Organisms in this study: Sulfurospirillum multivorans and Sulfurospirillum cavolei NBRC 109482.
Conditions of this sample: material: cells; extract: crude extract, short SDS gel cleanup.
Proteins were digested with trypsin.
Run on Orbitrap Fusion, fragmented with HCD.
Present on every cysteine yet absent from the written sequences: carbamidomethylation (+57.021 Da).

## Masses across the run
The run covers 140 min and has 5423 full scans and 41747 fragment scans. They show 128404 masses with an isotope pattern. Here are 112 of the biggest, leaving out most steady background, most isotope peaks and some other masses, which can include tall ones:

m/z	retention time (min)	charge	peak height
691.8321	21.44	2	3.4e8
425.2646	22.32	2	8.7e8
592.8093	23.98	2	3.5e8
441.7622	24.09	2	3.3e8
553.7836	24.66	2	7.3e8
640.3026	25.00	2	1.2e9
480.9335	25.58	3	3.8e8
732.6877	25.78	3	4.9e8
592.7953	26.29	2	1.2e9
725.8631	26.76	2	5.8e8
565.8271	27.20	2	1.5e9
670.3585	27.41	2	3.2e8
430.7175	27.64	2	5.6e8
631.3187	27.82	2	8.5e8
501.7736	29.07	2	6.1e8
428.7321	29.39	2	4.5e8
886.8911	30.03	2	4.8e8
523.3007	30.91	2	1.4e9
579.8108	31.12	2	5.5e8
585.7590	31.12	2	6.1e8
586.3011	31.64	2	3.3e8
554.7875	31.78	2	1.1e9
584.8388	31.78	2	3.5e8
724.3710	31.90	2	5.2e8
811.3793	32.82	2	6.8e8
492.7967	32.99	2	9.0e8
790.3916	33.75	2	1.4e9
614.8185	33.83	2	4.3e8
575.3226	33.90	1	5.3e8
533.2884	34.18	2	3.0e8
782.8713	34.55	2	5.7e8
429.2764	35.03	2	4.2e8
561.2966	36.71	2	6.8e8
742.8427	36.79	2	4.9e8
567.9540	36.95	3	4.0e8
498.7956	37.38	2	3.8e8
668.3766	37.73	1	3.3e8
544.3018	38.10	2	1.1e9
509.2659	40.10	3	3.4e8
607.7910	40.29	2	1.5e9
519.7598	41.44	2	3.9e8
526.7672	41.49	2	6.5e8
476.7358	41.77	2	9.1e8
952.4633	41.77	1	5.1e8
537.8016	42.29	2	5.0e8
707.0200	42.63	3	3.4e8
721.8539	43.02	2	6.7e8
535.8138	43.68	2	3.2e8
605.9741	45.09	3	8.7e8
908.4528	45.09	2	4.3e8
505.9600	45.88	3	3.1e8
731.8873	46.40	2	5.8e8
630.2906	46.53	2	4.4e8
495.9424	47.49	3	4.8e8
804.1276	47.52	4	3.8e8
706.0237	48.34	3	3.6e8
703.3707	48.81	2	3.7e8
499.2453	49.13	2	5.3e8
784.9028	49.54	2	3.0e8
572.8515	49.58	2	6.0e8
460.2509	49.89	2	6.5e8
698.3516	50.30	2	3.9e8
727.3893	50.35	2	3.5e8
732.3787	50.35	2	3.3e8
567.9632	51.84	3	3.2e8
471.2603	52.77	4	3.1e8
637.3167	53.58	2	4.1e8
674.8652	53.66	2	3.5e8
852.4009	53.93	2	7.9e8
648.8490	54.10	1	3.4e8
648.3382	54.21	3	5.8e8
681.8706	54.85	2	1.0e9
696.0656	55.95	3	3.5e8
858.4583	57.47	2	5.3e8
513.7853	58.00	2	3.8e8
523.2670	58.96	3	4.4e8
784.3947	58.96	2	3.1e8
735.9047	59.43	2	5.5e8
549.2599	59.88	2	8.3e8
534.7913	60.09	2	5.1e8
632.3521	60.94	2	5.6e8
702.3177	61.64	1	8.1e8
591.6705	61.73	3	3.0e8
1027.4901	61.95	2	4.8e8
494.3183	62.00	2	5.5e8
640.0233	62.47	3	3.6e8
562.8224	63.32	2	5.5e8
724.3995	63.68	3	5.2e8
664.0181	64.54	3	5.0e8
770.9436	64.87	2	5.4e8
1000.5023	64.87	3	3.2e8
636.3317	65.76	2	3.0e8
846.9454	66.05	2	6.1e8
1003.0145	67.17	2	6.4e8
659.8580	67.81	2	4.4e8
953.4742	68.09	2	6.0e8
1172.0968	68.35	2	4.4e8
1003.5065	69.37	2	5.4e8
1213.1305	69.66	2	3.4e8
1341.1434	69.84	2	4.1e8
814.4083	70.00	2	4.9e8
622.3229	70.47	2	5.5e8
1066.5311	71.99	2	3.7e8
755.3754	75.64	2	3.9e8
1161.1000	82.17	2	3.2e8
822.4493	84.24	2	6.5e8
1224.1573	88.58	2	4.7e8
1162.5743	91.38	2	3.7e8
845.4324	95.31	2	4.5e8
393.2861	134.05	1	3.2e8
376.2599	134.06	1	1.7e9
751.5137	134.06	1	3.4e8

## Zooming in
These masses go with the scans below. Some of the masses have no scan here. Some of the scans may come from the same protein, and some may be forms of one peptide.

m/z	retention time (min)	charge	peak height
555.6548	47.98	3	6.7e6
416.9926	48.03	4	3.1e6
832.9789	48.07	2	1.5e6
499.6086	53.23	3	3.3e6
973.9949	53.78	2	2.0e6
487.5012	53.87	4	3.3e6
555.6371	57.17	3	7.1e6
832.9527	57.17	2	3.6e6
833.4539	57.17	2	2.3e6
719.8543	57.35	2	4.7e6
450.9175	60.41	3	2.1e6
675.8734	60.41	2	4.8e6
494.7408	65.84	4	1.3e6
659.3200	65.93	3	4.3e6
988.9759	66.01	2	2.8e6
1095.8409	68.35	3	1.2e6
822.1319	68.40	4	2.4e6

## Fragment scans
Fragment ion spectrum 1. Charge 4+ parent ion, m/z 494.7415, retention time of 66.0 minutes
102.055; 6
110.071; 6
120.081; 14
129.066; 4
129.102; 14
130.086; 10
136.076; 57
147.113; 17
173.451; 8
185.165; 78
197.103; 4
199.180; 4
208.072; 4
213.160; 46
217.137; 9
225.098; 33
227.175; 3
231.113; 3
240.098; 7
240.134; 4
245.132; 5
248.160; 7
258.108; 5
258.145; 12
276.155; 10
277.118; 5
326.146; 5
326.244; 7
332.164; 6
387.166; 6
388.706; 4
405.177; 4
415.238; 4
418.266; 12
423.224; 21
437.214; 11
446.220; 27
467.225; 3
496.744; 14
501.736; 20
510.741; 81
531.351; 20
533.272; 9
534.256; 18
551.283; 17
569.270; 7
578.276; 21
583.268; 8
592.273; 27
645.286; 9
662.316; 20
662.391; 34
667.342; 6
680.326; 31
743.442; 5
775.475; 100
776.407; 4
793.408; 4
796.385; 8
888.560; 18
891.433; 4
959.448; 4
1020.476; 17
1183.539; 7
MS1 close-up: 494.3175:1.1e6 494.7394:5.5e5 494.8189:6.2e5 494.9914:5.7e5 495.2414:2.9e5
Assignment: SHTLSHLDEYLEQFEK (firm)
Protein: Lactate utilization protein B (SMUL_1034, A0AA86DZC1)
Fragment annotation:
147.113  y1 +K
276.155  y2 +E
423.224  y3 +F
551.283  y4 +Q
680.326  y5 +E
793.408  y6 +L
225.098  b2 +SH
326.146  b3 +T
332.164  b6^2+ +LSH
776.407  b7 +L
388.706  b7^2+
891.433  b8 +D
446.220  b8^2+
1020.476  b9 +E
510.741  b9^2+
1183.539  b10 +Y
592.273  b10^2+
129.102  y1-H2O
130.086  y1-NH3
258.145  y2-H2O
533.272  y4-H2O
534.256  y4-NH3
662.316  y5-H2O
437.214  b8-H2O^2+
501.736  b9-H2O^2+
583.268  b10-H2O^2+
197.103  a2
240.098  EQ-H2O internal
258.108  EQ internal
277.118  FE internal
387.166  EQF-H2O internal
405.177  EQF internal
102.055  Imm-E
110.071  Imm-H
120.081  Imm-F
136.076  Imm-Y

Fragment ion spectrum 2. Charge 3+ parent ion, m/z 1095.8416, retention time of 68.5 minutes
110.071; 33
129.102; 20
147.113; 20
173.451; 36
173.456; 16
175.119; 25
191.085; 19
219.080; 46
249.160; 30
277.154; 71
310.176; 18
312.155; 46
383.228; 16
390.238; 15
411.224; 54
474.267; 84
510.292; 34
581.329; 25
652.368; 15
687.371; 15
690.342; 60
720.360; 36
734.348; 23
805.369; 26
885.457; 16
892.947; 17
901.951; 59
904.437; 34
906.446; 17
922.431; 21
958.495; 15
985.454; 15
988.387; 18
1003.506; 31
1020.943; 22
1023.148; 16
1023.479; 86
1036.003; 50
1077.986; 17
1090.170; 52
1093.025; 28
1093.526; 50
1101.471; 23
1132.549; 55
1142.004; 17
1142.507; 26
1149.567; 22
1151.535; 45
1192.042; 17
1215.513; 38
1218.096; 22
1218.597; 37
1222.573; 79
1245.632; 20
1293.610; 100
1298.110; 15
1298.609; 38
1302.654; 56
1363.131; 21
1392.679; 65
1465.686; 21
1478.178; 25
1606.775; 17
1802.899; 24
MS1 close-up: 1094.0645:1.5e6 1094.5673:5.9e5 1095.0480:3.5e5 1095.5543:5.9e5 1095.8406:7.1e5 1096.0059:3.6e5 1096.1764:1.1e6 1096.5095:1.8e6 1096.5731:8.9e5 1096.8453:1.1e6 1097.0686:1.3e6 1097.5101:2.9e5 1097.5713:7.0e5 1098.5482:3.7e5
Assignment: SMLTEECHLNPYLEEHGIEVVDTDLGER (firm)
Protein: Lactate utilization protein B (SMUL_1034, A0AA86DZC1)
Fragment annotation:
175.119  y1 +R
474.267  y4 +LGE
690.342  y6 +TD
805.369  y7 +D
904.437  y8 +V
1003.506  y9 +V
1132.549  y10 +E
1245.632  y11 +I
1302.654  y12 +G
720.360  y13^2+ +H
1036.003  y18^2+
1093.025  y19^2+ +N
1149.567  y20^2+ +L
1218.096  y21^2+ +H
1298.110  y22^2+ +C
985.454  y25^3+ +TEE
1023.148  y26^3+ +L
219.080  b2 +SM
988.387  b8
1101.471  b9 +L
1215.513  b10 +N
1020.943  b17^2+
1142.004  b19^2+ +IE
191.085  a2
1090.170  parent-NH3^3+
110.071  Imm-H
1093.526  y19^2+ iso1
1142.507  b19^2+ iso1
1218.597  y21^2+ iso1
1298.609  y22^2+ iso1
Further peaks fit a co-eluting peptide: LYLPVDVVAAQTCSQDATIK (2+, m/z 1096.57): y1 147.113, b2 277.154, b3 390.238, y8 922.431, y9 1023.479, y10 1151.535, y11 1222.573, y12 1293.610, y13 1392.679, y15 1606.775, y17 1802.899

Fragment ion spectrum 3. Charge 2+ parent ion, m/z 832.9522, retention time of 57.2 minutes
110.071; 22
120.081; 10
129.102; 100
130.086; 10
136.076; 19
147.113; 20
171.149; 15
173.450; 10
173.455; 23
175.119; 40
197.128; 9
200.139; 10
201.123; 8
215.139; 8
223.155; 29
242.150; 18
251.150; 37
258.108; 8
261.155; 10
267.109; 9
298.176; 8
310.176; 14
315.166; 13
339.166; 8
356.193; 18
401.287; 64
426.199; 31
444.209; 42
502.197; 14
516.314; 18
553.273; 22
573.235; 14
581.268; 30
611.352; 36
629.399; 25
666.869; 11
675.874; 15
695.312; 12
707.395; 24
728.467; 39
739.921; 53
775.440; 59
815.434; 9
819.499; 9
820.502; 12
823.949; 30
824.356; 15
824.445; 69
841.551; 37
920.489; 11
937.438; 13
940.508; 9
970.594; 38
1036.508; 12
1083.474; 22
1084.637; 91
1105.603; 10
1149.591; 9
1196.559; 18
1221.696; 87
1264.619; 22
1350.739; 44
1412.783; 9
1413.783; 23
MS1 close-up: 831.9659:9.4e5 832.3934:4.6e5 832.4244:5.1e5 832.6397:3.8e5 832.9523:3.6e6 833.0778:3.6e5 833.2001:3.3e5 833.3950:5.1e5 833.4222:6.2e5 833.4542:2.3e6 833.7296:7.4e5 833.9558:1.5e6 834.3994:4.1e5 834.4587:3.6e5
Assignment: DAKEHNEIVLDLLR (fair) or DAKEHNEIVLDILR (speculative)
The sequence fits with Ile and with Leu.
Protein: Lactate utilization protein B (SMUL_1034, A0AA86DZC1)
Fragment annotation under the best match:
175.119  y1 +R
401.287  y3 +LL
516.314  y4 +D
629.399  y5 +L
728.467  y6 +V
841.551  y7 +I
970.594  y8 +E
1084.637  y9 +N
1221.696  y10 +H
611.352  y10^2+
1350.739  y11 +E
675.874  y11^2+
739.921  y12^2+ +K
775.440  y13^2+ +A
315.166  b3 +DAK
444.209  b4 +E
581.268  b5 +H
695.312  b6 +N
824.356  b7 +E
937.438  b8 +I
1036.508  b9 +V
1149.591  b10 +L
1264.619  b11 +D
666.869  y11-H2O^2+
426.199  b4-H2O
553.273  a5
823.949  parent-H2O^2+
824.445  parent-NH3^2+
200.139  AK internal
267.109  EH internal
110.071  Imm-H

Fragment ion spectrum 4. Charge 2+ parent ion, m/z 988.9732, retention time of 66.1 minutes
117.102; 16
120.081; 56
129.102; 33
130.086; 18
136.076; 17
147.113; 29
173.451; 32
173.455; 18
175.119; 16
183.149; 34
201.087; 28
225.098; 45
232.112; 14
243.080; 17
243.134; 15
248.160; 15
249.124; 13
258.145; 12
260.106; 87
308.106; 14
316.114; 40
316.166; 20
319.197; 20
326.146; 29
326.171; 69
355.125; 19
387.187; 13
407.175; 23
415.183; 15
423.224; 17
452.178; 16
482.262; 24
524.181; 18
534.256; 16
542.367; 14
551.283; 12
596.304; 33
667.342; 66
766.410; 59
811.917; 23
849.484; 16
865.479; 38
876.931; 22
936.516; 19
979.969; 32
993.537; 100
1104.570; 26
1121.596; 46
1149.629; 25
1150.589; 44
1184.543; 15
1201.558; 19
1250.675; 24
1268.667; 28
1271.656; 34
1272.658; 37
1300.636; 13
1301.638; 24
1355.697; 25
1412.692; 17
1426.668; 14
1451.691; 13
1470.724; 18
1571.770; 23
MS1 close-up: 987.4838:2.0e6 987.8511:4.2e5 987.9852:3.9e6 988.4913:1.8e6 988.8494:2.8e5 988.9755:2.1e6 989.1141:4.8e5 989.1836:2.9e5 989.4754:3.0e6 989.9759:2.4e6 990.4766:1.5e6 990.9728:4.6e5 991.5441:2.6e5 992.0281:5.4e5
Assignment: SHTLSHLDEYLEQFEK as its M+1 isotope (speculative)
Protein: Lactate utilization protein B (SMUL_1034, A0AA86DZC1), if the peptide is right
Fragment annotation:
147.113  y1 +K
423.224  y3 +FE
551.283  y4 +Q
225.098  b2 +SH
326.146  b3 +T
129.102  y1-H2O
130.086  y1-NH3
258.145  y2-H2O
534.256  y4-NH3
979.969  parent-NH3^2+
120.081  Imm-F
136.076  Imm-Y

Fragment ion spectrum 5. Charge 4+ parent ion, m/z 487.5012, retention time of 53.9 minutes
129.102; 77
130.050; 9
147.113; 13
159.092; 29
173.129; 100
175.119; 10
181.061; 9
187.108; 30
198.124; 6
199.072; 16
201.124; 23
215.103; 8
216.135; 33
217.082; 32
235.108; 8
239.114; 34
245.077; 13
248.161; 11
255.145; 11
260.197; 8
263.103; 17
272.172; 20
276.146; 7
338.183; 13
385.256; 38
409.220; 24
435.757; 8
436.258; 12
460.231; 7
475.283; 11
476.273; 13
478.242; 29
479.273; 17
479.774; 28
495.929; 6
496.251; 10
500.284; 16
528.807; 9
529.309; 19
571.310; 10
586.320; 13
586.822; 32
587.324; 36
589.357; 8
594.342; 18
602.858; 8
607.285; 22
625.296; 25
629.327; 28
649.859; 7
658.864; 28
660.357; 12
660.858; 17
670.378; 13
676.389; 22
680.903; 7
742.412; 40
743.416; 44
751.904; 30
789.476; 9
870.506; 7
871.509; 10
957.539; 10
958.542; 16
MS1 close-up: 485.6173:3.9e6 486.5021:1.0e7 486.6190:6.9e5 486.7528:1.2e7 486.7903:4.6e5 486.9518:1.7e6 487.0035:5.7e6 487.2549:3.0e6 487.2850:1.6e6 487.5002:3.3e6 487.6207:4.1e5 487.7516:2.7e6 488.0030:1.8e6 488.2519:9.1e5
Assignment: SLDEWEELRNTADKIK (good)
Protein: Lactate utilization protein B (SMUL_1034, A0AA86DZC1)
Fragment annotation:
147.113  y1 +K
260.197  y2 +I
594.342  y10^2+
658.864  y11^2+ +E
751.904  y12^2+ +W
201.124  b2 +SL
129.102  y1-H2O
649.859  y11-H2O^2+
173.129  a2
159.092  Imm-W
Further peaks fit a co-eluting peptide: HTVASEFDVSKLEDLPR (4+, m/z 486.50): y1 175.119, b2 239.114, y2 272.172, b3 338.183, y3 385.256, b4 409.220, b5 496.251, y4 500.284, b6 625.296, y5 629.327, y6 742.412, y7 870.506, y8 957.539

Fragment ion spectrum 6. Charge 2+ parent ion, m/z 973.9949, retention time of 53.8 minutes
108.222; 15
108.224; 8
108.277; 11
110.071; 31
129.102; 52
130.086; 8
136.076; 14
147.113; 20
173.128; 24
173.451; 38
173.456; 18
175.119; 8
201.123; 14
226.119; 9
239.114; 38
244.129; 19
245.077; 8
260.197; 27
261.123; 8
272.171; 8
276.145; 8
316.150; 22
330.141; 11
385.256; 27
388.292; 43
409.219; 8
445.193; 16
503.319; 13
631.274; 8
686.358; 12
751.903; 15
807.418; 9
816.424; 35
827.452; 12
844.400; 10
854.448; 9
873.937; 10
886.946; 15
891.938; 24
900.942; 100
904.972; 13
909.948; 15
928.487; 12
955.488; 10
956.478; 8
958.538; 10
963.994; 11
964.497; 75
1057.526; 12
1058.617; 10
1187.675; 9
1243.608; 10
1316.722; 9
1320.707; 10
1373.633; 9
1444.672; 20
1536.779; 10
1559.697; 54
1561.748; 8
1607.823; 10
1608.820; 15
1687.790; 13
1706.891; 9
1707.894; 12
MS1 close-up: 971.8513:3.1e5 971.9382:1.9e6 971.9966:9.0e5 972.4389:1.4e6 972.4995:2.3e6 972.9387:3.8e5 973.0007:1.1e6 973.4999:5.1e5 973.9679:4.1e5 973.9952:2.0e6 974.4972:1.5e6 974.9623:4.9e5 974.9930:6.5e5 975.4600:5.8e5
The same neutral mass as scan 5, at another charge and at about the same time. Recurring here: scan 5's b2, y1, y2 and y12^2+.
Assignment: SLDEWEELRNTADKIK (firm)
Protein: Lactate utilization protein B (SMUL_1034, A0AA86DZC1)
Fragment annotation:
147.113  y1 +K
260.197  y2 +I
388.292  y3 +K
503.319  y4 +D
1187.675  y10
1316.722  y11 +E
751.903  y12^2+ +W
816.424  y13^2+ +E
873.937  y14^2+ +D
201.123  b2 +SL
316.150  b3 +D
445.193  b4 +E
631.274  b5 +W
1373.633  b11
1444.672  b12 +A
1559.697  b13 +D
1687.790  b14 +K
844.400  b14^2+
900.942  b15^2+ +I
129.102  y1-H2O
130.086  y1-NH3
807.418  y13-H2O^2+
891.938  b15-H2O^2+
173.128  a2
244.129  DK internal
245.077  DE internal

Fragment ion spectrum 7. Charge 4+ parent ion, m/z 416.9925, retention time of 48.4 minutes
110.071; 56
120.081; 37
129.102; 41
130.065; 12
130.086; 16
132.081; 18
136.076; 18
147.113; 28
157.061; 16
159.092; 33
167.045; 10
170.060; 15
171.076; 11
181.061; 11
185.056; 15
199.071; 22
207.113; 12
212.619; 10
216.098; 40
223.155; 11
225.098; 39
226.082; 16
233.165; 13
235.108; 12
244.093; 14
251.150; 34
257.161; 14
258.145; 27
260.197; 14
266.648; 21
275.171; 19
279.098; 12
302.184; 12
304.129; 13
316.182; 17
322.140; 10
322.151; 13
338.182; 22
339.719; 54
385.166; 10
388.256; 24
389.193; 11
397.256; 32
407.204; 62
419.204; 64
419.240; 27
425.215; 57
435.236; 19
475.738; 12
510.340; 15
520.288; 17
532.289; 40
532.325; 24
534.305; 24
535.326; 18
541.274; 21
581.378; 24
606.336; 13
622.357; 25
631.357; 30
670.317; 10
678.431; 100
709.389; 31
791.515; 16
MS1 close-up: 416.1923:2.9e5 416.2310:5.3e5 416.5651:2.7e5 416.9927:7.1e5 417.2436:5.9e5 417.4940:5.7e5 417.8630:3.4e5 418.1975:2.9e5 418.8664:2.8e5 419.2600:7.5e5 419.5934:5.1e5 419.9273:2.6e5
Assignment: NEPPSHIVLPAIHLK (firm)
Protein: Lactate utilization protein B (SMUL_1034, A0AA86DZC1)
Fragment annotation:
147.113  y1 +K
260.197  y2 +L
397.256  y3 +H
510.340  y4 +I
581.378  y5 +A
678.431  y6 +P
339.719  y6^2+
791.515  y7 +L
244.093  b2 +NE
129.102  y1-H2O
130.086  y1-NH3
226.082  b2-H2O
216.098  a2
322.151  PSH internal
338.182  SHI internal
419.204  PPSH internal
419.240  PAIH internal
435.236  PSHI internal
532.289  PPSHI internal
532.325  PAIHL internal
534.305  PSHIV internal
631.357  PPSHIV internal
110.071  Imm-H

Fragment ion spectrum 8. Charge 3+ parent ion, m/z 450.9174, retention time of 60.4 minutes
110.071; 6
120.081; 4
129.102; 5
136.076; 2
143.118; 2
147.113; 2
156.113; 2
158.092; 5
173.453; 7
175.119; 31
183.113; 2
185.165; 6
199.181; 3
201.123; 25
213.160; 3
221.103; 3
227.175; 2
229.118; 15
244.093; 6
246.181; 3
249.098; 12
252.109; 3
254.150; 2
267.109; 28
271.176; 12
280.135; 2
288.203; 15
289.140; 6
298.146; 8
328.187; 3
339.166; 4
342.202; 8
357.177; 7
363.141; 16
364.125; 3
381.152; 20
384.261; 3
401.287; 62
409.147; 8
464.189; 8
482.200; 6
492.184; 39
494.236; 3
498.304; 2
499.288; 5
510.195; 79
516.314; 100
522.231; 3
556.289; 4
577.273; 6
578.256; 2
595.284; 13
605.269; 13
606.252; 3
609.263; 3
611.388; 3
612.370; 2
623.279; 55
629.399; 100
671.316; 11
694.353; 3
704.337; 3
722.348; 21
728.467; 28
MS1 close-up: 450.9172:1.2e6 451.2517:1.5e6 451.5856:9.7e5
Assignment: EHNEIVLDLLR (fair) or EHNEIVLDILR (speculative)
The sequence fits with Ile and with Leu.
Protein: Lactate utilization protein B (SMUL_1034, A0AA86DZC1)
Fragment annotation under the best match:
175.119  y1 +R
288.203  y2 +L
401.287  y3 +L
516.314  y4 +D
629.399  y5 +L
728.467  y6 +V
267.109  b2 +EH
381.152  b3 +N
510.195  b4 +E
623.279  b5 +I
722.348  b6 +V
158.092  y1-NH3
271.176  y2-NH3
384.261  y3-NH3
498.304  y4-H2O
499.288  y4-NH3
611.388  y5-H2O
612.370  y5-NH3
249.098  b2-H2O
363.141  b3-H2O
364.125  b3-NH3
492.184  b4-H2O
605.269  b5-H2O
606.252  b5-NH3
704.337  b6-H2O
482.200  a4
595.284  a5
694.353  a6
185.165  IV-CO internal
199.181  LL-CO internal
201.123  LD-CO internal
213.160  IV internal
227.175  LL internal
229.118  LD internal
244.093  NE internal
252.109  HN internal
328.187  VLD internal
339.166  NEI-H2O internal
342.202  EIV internal
357.177  NEI internal
494.236  HNEI internal
110.071  Imm-H

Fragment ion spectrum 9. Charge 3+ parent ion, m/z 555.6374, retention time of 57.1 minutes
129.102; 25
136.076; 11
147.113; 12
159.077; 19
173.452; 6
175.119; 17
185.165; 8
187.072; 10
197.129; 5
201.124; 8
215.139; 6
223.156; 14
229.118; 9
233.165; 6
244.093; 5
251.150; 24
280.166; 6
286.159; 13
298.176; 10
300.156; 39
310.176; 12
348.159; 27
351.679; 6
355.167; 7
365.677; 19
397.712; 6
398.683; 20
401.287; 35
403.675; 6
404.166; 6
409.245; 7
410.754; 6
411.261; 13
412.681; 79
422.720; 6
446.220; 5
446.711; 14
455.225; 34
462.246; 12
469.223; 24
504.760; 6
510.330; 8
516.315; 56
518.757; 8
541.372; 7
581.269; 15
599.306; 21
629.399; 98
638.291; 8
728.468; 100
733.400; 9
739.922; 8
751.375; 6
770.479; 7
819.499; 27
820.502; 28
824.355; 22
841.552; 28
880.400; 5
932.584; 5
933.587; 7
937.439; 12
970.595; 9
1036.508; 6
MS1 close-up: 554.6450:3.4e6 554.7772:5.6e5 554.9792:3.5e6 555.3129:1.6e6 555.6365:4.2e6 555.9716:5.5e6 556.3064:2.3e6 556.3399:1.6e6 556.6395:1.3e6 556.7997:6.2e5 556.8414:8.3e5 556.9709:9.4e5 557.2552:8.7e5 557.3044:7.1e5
Assignment: DAKEHNEIVLDLLR (fair) or DAKEHNEIVLDILR (speculative)
The sequence fits with Ile and with Leu.
Protein: Lactate utilization protein B (SMUL_1034, A0AA86DZC1)
Fragment annotation under the best match:
175.119  y1 +R
401.287  y3 +LL
516.315  y4 +D
629.399  y5 +L
728.468  y6 +V
841.552  y7 +I
970.595  y8 +E
739.922  y12^2+
187.072  b2 +DA
581.269  b5 +KEH
348.159  b6^2+ +N
824.355  b7 +E
412.681  b7^2+
937.439  b8 +I
469.223  b8^2+
1036.508  b9 +V
518.757  b9^2+
403.675  b7-H2O^2+
404.166  b7-NH3^2+
159.077  a2
201.124  LD-CO internal
229.118  LD internal
244.093  NE internal

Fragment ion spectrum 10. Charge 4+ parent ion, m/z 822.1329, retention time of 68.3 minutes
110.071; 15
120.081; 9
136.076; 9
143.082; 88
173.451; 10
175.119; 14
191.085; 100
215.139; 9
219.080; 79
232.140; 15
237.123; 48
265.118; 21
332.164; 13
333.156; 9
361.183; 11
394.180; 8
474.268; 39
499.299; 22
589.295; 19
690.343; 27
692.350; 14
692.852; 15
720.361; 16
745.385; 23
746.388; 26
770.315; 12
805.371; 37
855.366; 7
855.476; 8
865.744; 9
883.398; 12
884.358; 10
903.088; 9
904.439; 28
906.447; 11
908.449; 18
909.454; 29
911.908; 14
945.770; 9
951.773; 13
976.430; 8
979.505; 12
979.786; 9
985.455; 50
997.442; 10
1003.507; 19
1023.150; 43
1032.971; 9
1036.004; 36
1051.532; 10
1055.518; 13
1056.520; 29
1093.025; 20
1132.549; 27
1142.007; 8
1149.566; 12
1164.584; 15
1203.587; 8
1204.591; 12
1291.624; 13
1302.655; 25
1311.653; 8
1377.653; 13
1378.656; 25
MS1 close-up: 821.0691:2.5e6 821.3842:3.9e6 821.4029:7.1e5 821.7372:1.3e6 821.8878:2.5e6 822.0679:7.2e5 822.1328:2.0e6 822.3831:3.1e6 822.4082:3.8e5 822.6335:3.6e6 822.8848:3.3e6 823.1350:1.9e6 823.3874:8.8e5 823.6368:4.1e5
The same neutral mass as scan 2, in a different charge state and at about the same time. Shared peaks include that scan's y10, y12, y13^2+, y18^2+, y19^2+, y20^2+, y25^3+ and y26^3+.
Assignment: SMLTEECHLNPYLEEHGIEVVDTDLGER (firm)
Protein: Lactate utilization protein B (SMUL_1034, A0AA86DZC1)
Fragment annotation:
175.119  y1 +R
361.183  y3 +GE
474.268  y4 +L
589.295  y5 +D
690.343  y6 +T
805.371  y7 +D
904.439  y8 +V
1003.507  y9 +V
1132.549  y10 +E
1302.655  y12 +GI
720.361  y13^2+ +H
1036.004  y18^2+
1093.025  y19^2+ +N
1149.566  y20^2+ +L
865.744  y22^3+ +CH
951.773  y24^3+ +EE
985.455  y25^3+ +T
1023.150  y26^3+ +L
219.080  b2 +SM
332.164  b3 +L
1142.007  b19^2+
394.180  y7-H2O^2+
191.085  a2
215.139  LT internal
110.071  Imm-H
136.076  Imm-Y
Further peaks fit a co-eluting peptide: GFQFGGAGYM(ox)IPNIR (2+, m/z 822.40): b3 333.156, y4 499.299, y8 979.505, y11 1164.584, y12 1311.653

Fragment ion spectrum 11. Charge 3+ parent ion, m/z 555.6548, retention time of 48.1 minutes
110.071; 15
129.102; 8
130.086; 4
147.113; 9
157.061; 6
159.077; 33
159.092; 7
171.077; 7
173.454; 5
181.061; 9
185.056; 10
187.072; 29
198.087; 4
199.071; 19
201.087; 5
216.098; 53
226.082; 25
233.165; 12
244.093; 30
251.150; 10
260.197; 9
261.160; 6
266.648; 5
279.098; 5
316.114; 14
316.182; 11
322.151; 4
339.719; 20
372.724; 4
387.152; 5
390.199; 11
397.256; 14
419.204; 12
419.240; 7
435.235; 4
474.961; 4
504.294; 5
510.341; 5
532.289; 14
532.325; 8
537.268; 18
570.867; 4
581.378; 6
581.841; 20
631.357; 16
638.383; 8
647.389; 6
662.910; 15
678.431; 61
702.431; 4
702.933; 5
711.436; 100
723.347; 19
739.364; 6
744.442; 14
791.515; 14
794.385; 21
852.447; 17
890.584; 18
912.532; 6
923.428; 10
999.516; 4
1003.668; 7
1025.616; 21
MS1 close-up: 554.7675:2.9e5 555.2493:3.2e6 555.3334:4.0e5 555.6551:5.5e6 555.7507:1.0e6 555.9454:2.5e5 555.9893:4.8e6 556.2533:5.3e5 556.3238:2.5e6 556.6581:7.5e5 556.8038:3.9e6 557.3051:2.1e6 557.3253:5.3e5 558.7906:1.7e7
Same neutral mass as scan 7, at another charge and at about the same time. Shared peaks include that scan's y1, y2, y3, y4, y5, y6, y6^2+ and y7.
Assignment: NEPPSHIVLPAIHLK (firm)
Protein: Lactate utilization protein B (SMUL_1034, A0AA86DZC1)
Fragment annotation:
147.113  y1 +K
260.197  y2 +L
397.256  y3 +H
510.341  y4 +I
581.378  y5 +A
678.431  y6 +P
339.719  y6^2+
791.515  y7 +L
890.584  y8 +V
1003.668  y9 +I
570.867  y10^2+ +H
662.910  y12^2+ +PS
711.436  y13^2+ +P
244.093  b2 +NE
129.102  y1-H2O
130.086  y1-NH3
702.431  y13-H2O^2+
226.082  b2-H2O
216.098  a2
251.150  HI internal
322.151  PSH internal
419.204  PPSH internal
419.240  PAIH internal
435.235  PSHI internal
532.289  PPSHI internal
532.325  PAIHL internal
631.357  PPSHIV internal
647.389  PSHIVL internal
110.071  Imm-H
702.933  y13-H2O^2+ iso1

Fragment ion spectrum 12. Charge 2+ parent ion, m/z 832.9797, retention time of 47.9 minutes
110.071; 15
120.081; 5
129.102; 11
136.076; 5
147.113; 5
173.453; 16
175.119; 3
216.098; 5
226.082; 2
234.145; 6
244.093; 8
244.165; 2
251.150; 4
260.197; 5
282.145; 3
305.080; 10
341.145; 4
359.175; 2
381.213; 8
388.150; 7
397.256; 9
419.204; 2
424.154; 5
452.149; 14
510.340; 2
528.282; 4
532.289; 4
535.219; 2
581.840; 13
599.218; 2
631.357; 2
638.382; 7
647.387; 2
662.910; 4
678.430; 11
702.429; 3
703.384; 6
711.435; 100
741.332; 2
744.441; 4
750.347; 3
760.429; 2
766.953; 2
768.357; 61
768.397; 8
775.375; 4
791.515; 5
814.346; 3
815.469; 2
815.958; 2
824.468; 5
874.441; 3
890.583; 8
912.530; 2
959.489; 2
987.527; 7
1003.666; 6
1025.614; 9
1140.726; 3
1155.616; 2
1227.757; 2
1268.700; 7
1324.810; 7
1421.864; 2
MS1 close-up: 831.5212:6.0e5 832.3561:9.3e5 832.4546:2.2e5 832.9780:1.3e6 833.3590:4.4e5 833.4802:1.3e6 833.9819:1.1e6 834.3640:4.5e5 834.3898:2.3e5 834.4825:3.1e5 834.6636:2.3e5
The same neutral mass as scan 11, in a different charge state and at about the same time. Shared peaks include scan 11's y3, y4, y6, y7, y8, y9, y12^2+ and y13^2+.
Assignment: NEPPSHIVLPAIHLK (firm)
Protein: Lactate utilization protein B (SMUL_1034, A0AA86DZC1)
Fragment annotation:
147.113  y1 +K
260.197  y2 +L
397.256  y3 +H
510.340  y4 +I
678.430  y6 +PA
791.515  y7 +L
890.583  y8 +V
1003.666  y9 +I
1140.726  y10 +H
1227.757  y11 +S
1324.810  y12 +P
662.910  y12^2+
1421.864  y13 +P
711.435  y13^2+
244.093  b2 +NE
341.145  b3 +P
775.375  b7
874.441  b8 +V
987.527  b9 +L
1155.616  b11 +PA
1268.700  b12 +I
703.384  b13^2+ +H
129.102  y1-H2O
702.429  y13-H2O^2+
766.953  y14-H2O^2+
226.082  b2-H2O
216.098  a2
824.468  parent-NH3^2+
251.150  HI internal
282.145  PPS internal
419.204  PPSH internal
532.289  PPSHI internal
631.357  PPSHIV internal
647.387  PSHIVL internal
110.071  Imm-H

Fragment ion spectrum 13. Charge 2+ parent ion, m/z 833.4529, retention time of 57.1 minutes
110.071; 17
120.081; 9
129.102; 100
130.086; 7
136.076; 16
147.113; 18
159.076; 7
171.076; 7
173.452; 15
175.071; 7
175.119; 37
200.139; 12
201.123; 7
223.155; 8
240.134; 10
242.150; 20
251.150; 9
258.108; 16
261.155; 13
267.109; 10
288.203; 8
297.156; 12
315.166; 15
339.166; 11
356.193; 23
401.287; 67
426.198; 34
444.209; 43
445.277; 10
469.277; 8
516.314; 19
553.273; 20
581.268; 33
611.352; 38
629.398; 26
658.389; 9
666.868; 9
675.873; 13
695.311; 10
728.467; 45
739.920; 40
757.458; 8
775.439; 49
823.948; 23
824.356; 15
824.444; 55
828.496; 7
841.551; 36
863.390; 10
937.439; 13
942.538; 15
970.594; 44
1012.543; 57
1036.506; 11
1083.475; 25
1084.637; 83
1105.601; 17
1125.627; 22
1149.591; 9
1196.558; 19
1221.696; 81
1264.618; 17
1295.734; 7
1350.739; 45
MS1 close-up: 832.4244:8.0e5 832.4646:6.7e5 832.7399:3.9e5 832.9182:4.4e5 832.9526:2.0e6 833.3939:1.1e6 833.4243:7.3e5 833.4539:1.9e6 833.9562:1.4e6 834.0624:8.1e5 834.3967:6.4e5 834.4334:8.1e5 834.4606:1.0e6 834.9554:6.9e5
Assignment: DAKEHNEIVLDILR as its M+1 isotope (tentative) or DAKEHNEIVLDLLR as its M+1 isotope (tentative)
The sequence fits with Ile and with Leu.
Protein: Lactate utilization protein B (SMUL_1034, A0AA86DZC1)
Fragment annotation under the best match:
175.119  y1 +R
288.203  y2 +L
401.287  y3 +I
516.314  y4 +D
629.398  y5 +L
728.467  y6 +V
841.551  y7 +I
970.594  y8 +E
1084.637  y9 +N
1221.696  y10 +H
611.352  y10^2+
1350.739  y11 +E
675.873  y11^2+
739.920  y12^2+ +K
775.439  y13^2+ +A
315.166  b3 +DAK
444.209  b4 +E
581.268  b5 +H
695.311  b6 +N
824.356  b7 +E
937.439  b8 +I
1036.506  b9 +V
1149.591  b10 +L
1264.618  b11 +D
666.868  y11-H2O^2+
297.156  b3-H2O
426.198  b4-H2O
159.076  a2
553.273  a5
823.948  parent-H2O^2+
824.444  parent-NH3^2+
200.139  AK internal
267.109  EH internal
110.071  Imm-H

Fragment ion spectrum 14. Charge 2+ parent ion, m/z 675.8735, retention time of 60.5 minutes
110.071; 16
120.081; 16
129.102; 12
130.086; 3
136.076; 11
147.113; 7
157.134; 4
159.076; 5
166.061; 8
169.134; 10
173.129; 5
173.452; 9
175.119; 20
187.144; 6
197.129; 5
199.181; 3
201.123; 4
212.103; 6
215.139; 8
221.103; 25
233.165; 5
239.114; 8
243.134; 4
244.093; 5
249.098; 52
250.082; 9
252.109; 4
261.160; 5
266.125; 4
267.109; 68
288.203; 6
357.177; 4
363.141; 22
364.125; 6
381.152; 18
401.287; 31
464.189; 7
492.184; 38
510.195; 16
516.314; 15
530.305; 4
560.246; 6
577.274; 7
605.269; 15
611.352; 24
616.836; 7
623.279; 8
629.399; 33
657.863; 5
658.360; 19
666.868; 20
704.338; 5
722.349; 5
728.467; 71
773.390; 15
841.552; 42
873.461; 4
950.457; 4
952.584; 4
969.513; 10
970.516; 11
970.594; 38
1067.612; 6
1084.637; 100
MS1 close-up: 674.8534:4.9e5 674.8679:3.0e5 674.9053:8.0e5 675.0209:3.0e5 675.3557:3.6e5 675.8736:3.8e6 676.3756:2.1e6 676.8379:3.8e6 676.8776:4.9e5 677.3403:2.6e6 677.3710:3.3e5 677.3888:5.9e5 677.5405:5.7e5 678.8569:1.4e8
Assignment: EHNEIVLDLLR (fair) or EHNEIVLDILR (speculative)
The sequence fits with Ile and with Leu.
Protein: Lactate utilization protein B (SMUL_1034, A0AA86DZC1)
Fragment annotation under the best match:
175.119  y1 +R
288.203  y2 +L
401.287  y3 +L
516.314  y4 +D
629.399  y5 +L
728.467  y6 +V
841.552  y7 +I
970.594  y8 +E
1084.637  y9 +N
611.352  y10^2+ +H
267.109  b2 +EH
381.152  b3 +N
510.195  b4 +E
623.279  b5 +I
722.349  b6 +V
950.457  b8 +LD
952.584  y8-H2O
1067.612  y9-NH3
249.098  b2-H2O
363.141  b3-H2O
364.125  b3-NH3
492.184  b4-H2O
605.269  b5-H2O
704.338  b6-H2O
239.114  a2
666.868  parent-H2O^2+
215.139  EI-CO internal
243.134  EI internal
244.093  NE internal
252.109  HN internal
357.177  NEI internal
110.071  Imm-H

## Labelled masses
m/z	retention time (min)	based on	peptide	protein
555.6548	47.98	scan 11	NEPPSHIVLPAIHLK	Lactate utilization protein B (A0AA86DZC1)
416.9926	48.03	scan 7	NEPPSHIVLPAIHLK	Lactate utilization protein B (A0AA86DZC1)
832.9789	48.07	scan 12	NEPPSHIVLPAIHLK	Lactate utilization protein B (A0AA86DZC1)
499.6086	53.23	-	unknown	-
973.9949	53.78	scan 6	SLDEWEELRNTADKIK	Lactate utilization protein B (A0AA86DZC1)
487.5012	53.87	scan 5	SLDEWEELRNTADKIK	Lactate utilization protein B (A0AA86DZC1)
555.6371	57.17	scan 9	DAKEHNEIVLDLLR (I or L uncertain)	Lactate utilization protein B (A0AA86DZC1)
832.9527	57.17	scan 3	DAKEHNEIVLDLLR (I or L uncertain)	Lactate utilization protein B (A0AA86DZC1)
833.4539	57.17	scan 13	DAKEHNEIVLDILR as its M+1 isotope (I or L uncertain)	Lactate utilization protein B (A0AA86DZC1)
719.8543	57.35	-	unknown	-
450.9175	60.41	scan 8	EHNEIVLDLLR (I or L uncertain)	Lactate utilization protein B (A0AA86DZC1)
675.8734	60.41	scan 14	EHNEIVLDLLR (I or L uncertain)	Lactate utilization protein B (A0AA86DZC1)
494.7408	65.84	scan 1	SHTLSHLDEYLEQFEK	Lactate utilization protein B (A0AA86DZC1)
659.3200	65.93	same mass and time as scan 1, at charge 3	SHTLSHLDEYLEQFEK	Lactate utilization protein B (A0AA86DZC1)
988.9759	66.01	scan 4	SHTLSHLDEYLEQFEK as its M+1 isotope (only a guess)	Lactate utilization protein B (A0AA86DZC1), if the peptide is right
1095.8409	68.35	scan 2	SMLTEECHLNPYLEEHGIEVVDTDLGER	Lactate utilization protein B (A0AA86DZC1)
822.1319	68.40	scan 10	SMLTEECHLNPYLEEHGIEVVDTDLGER	Lactate utilization protein B (A0AA86DZC1)

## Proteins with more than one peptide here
- Scans 1, 2, 3, 5, 6, 7, 8, 9, 10, 11, 12, 13 and 14: 7 peptides of Lactate utilization protein B (SMUL_1034, A0AA86DZC1). These scans cover residues 39-70, 84-97, 109-136 and 142-156 of its 457 residues. Scan 4 may belong here too.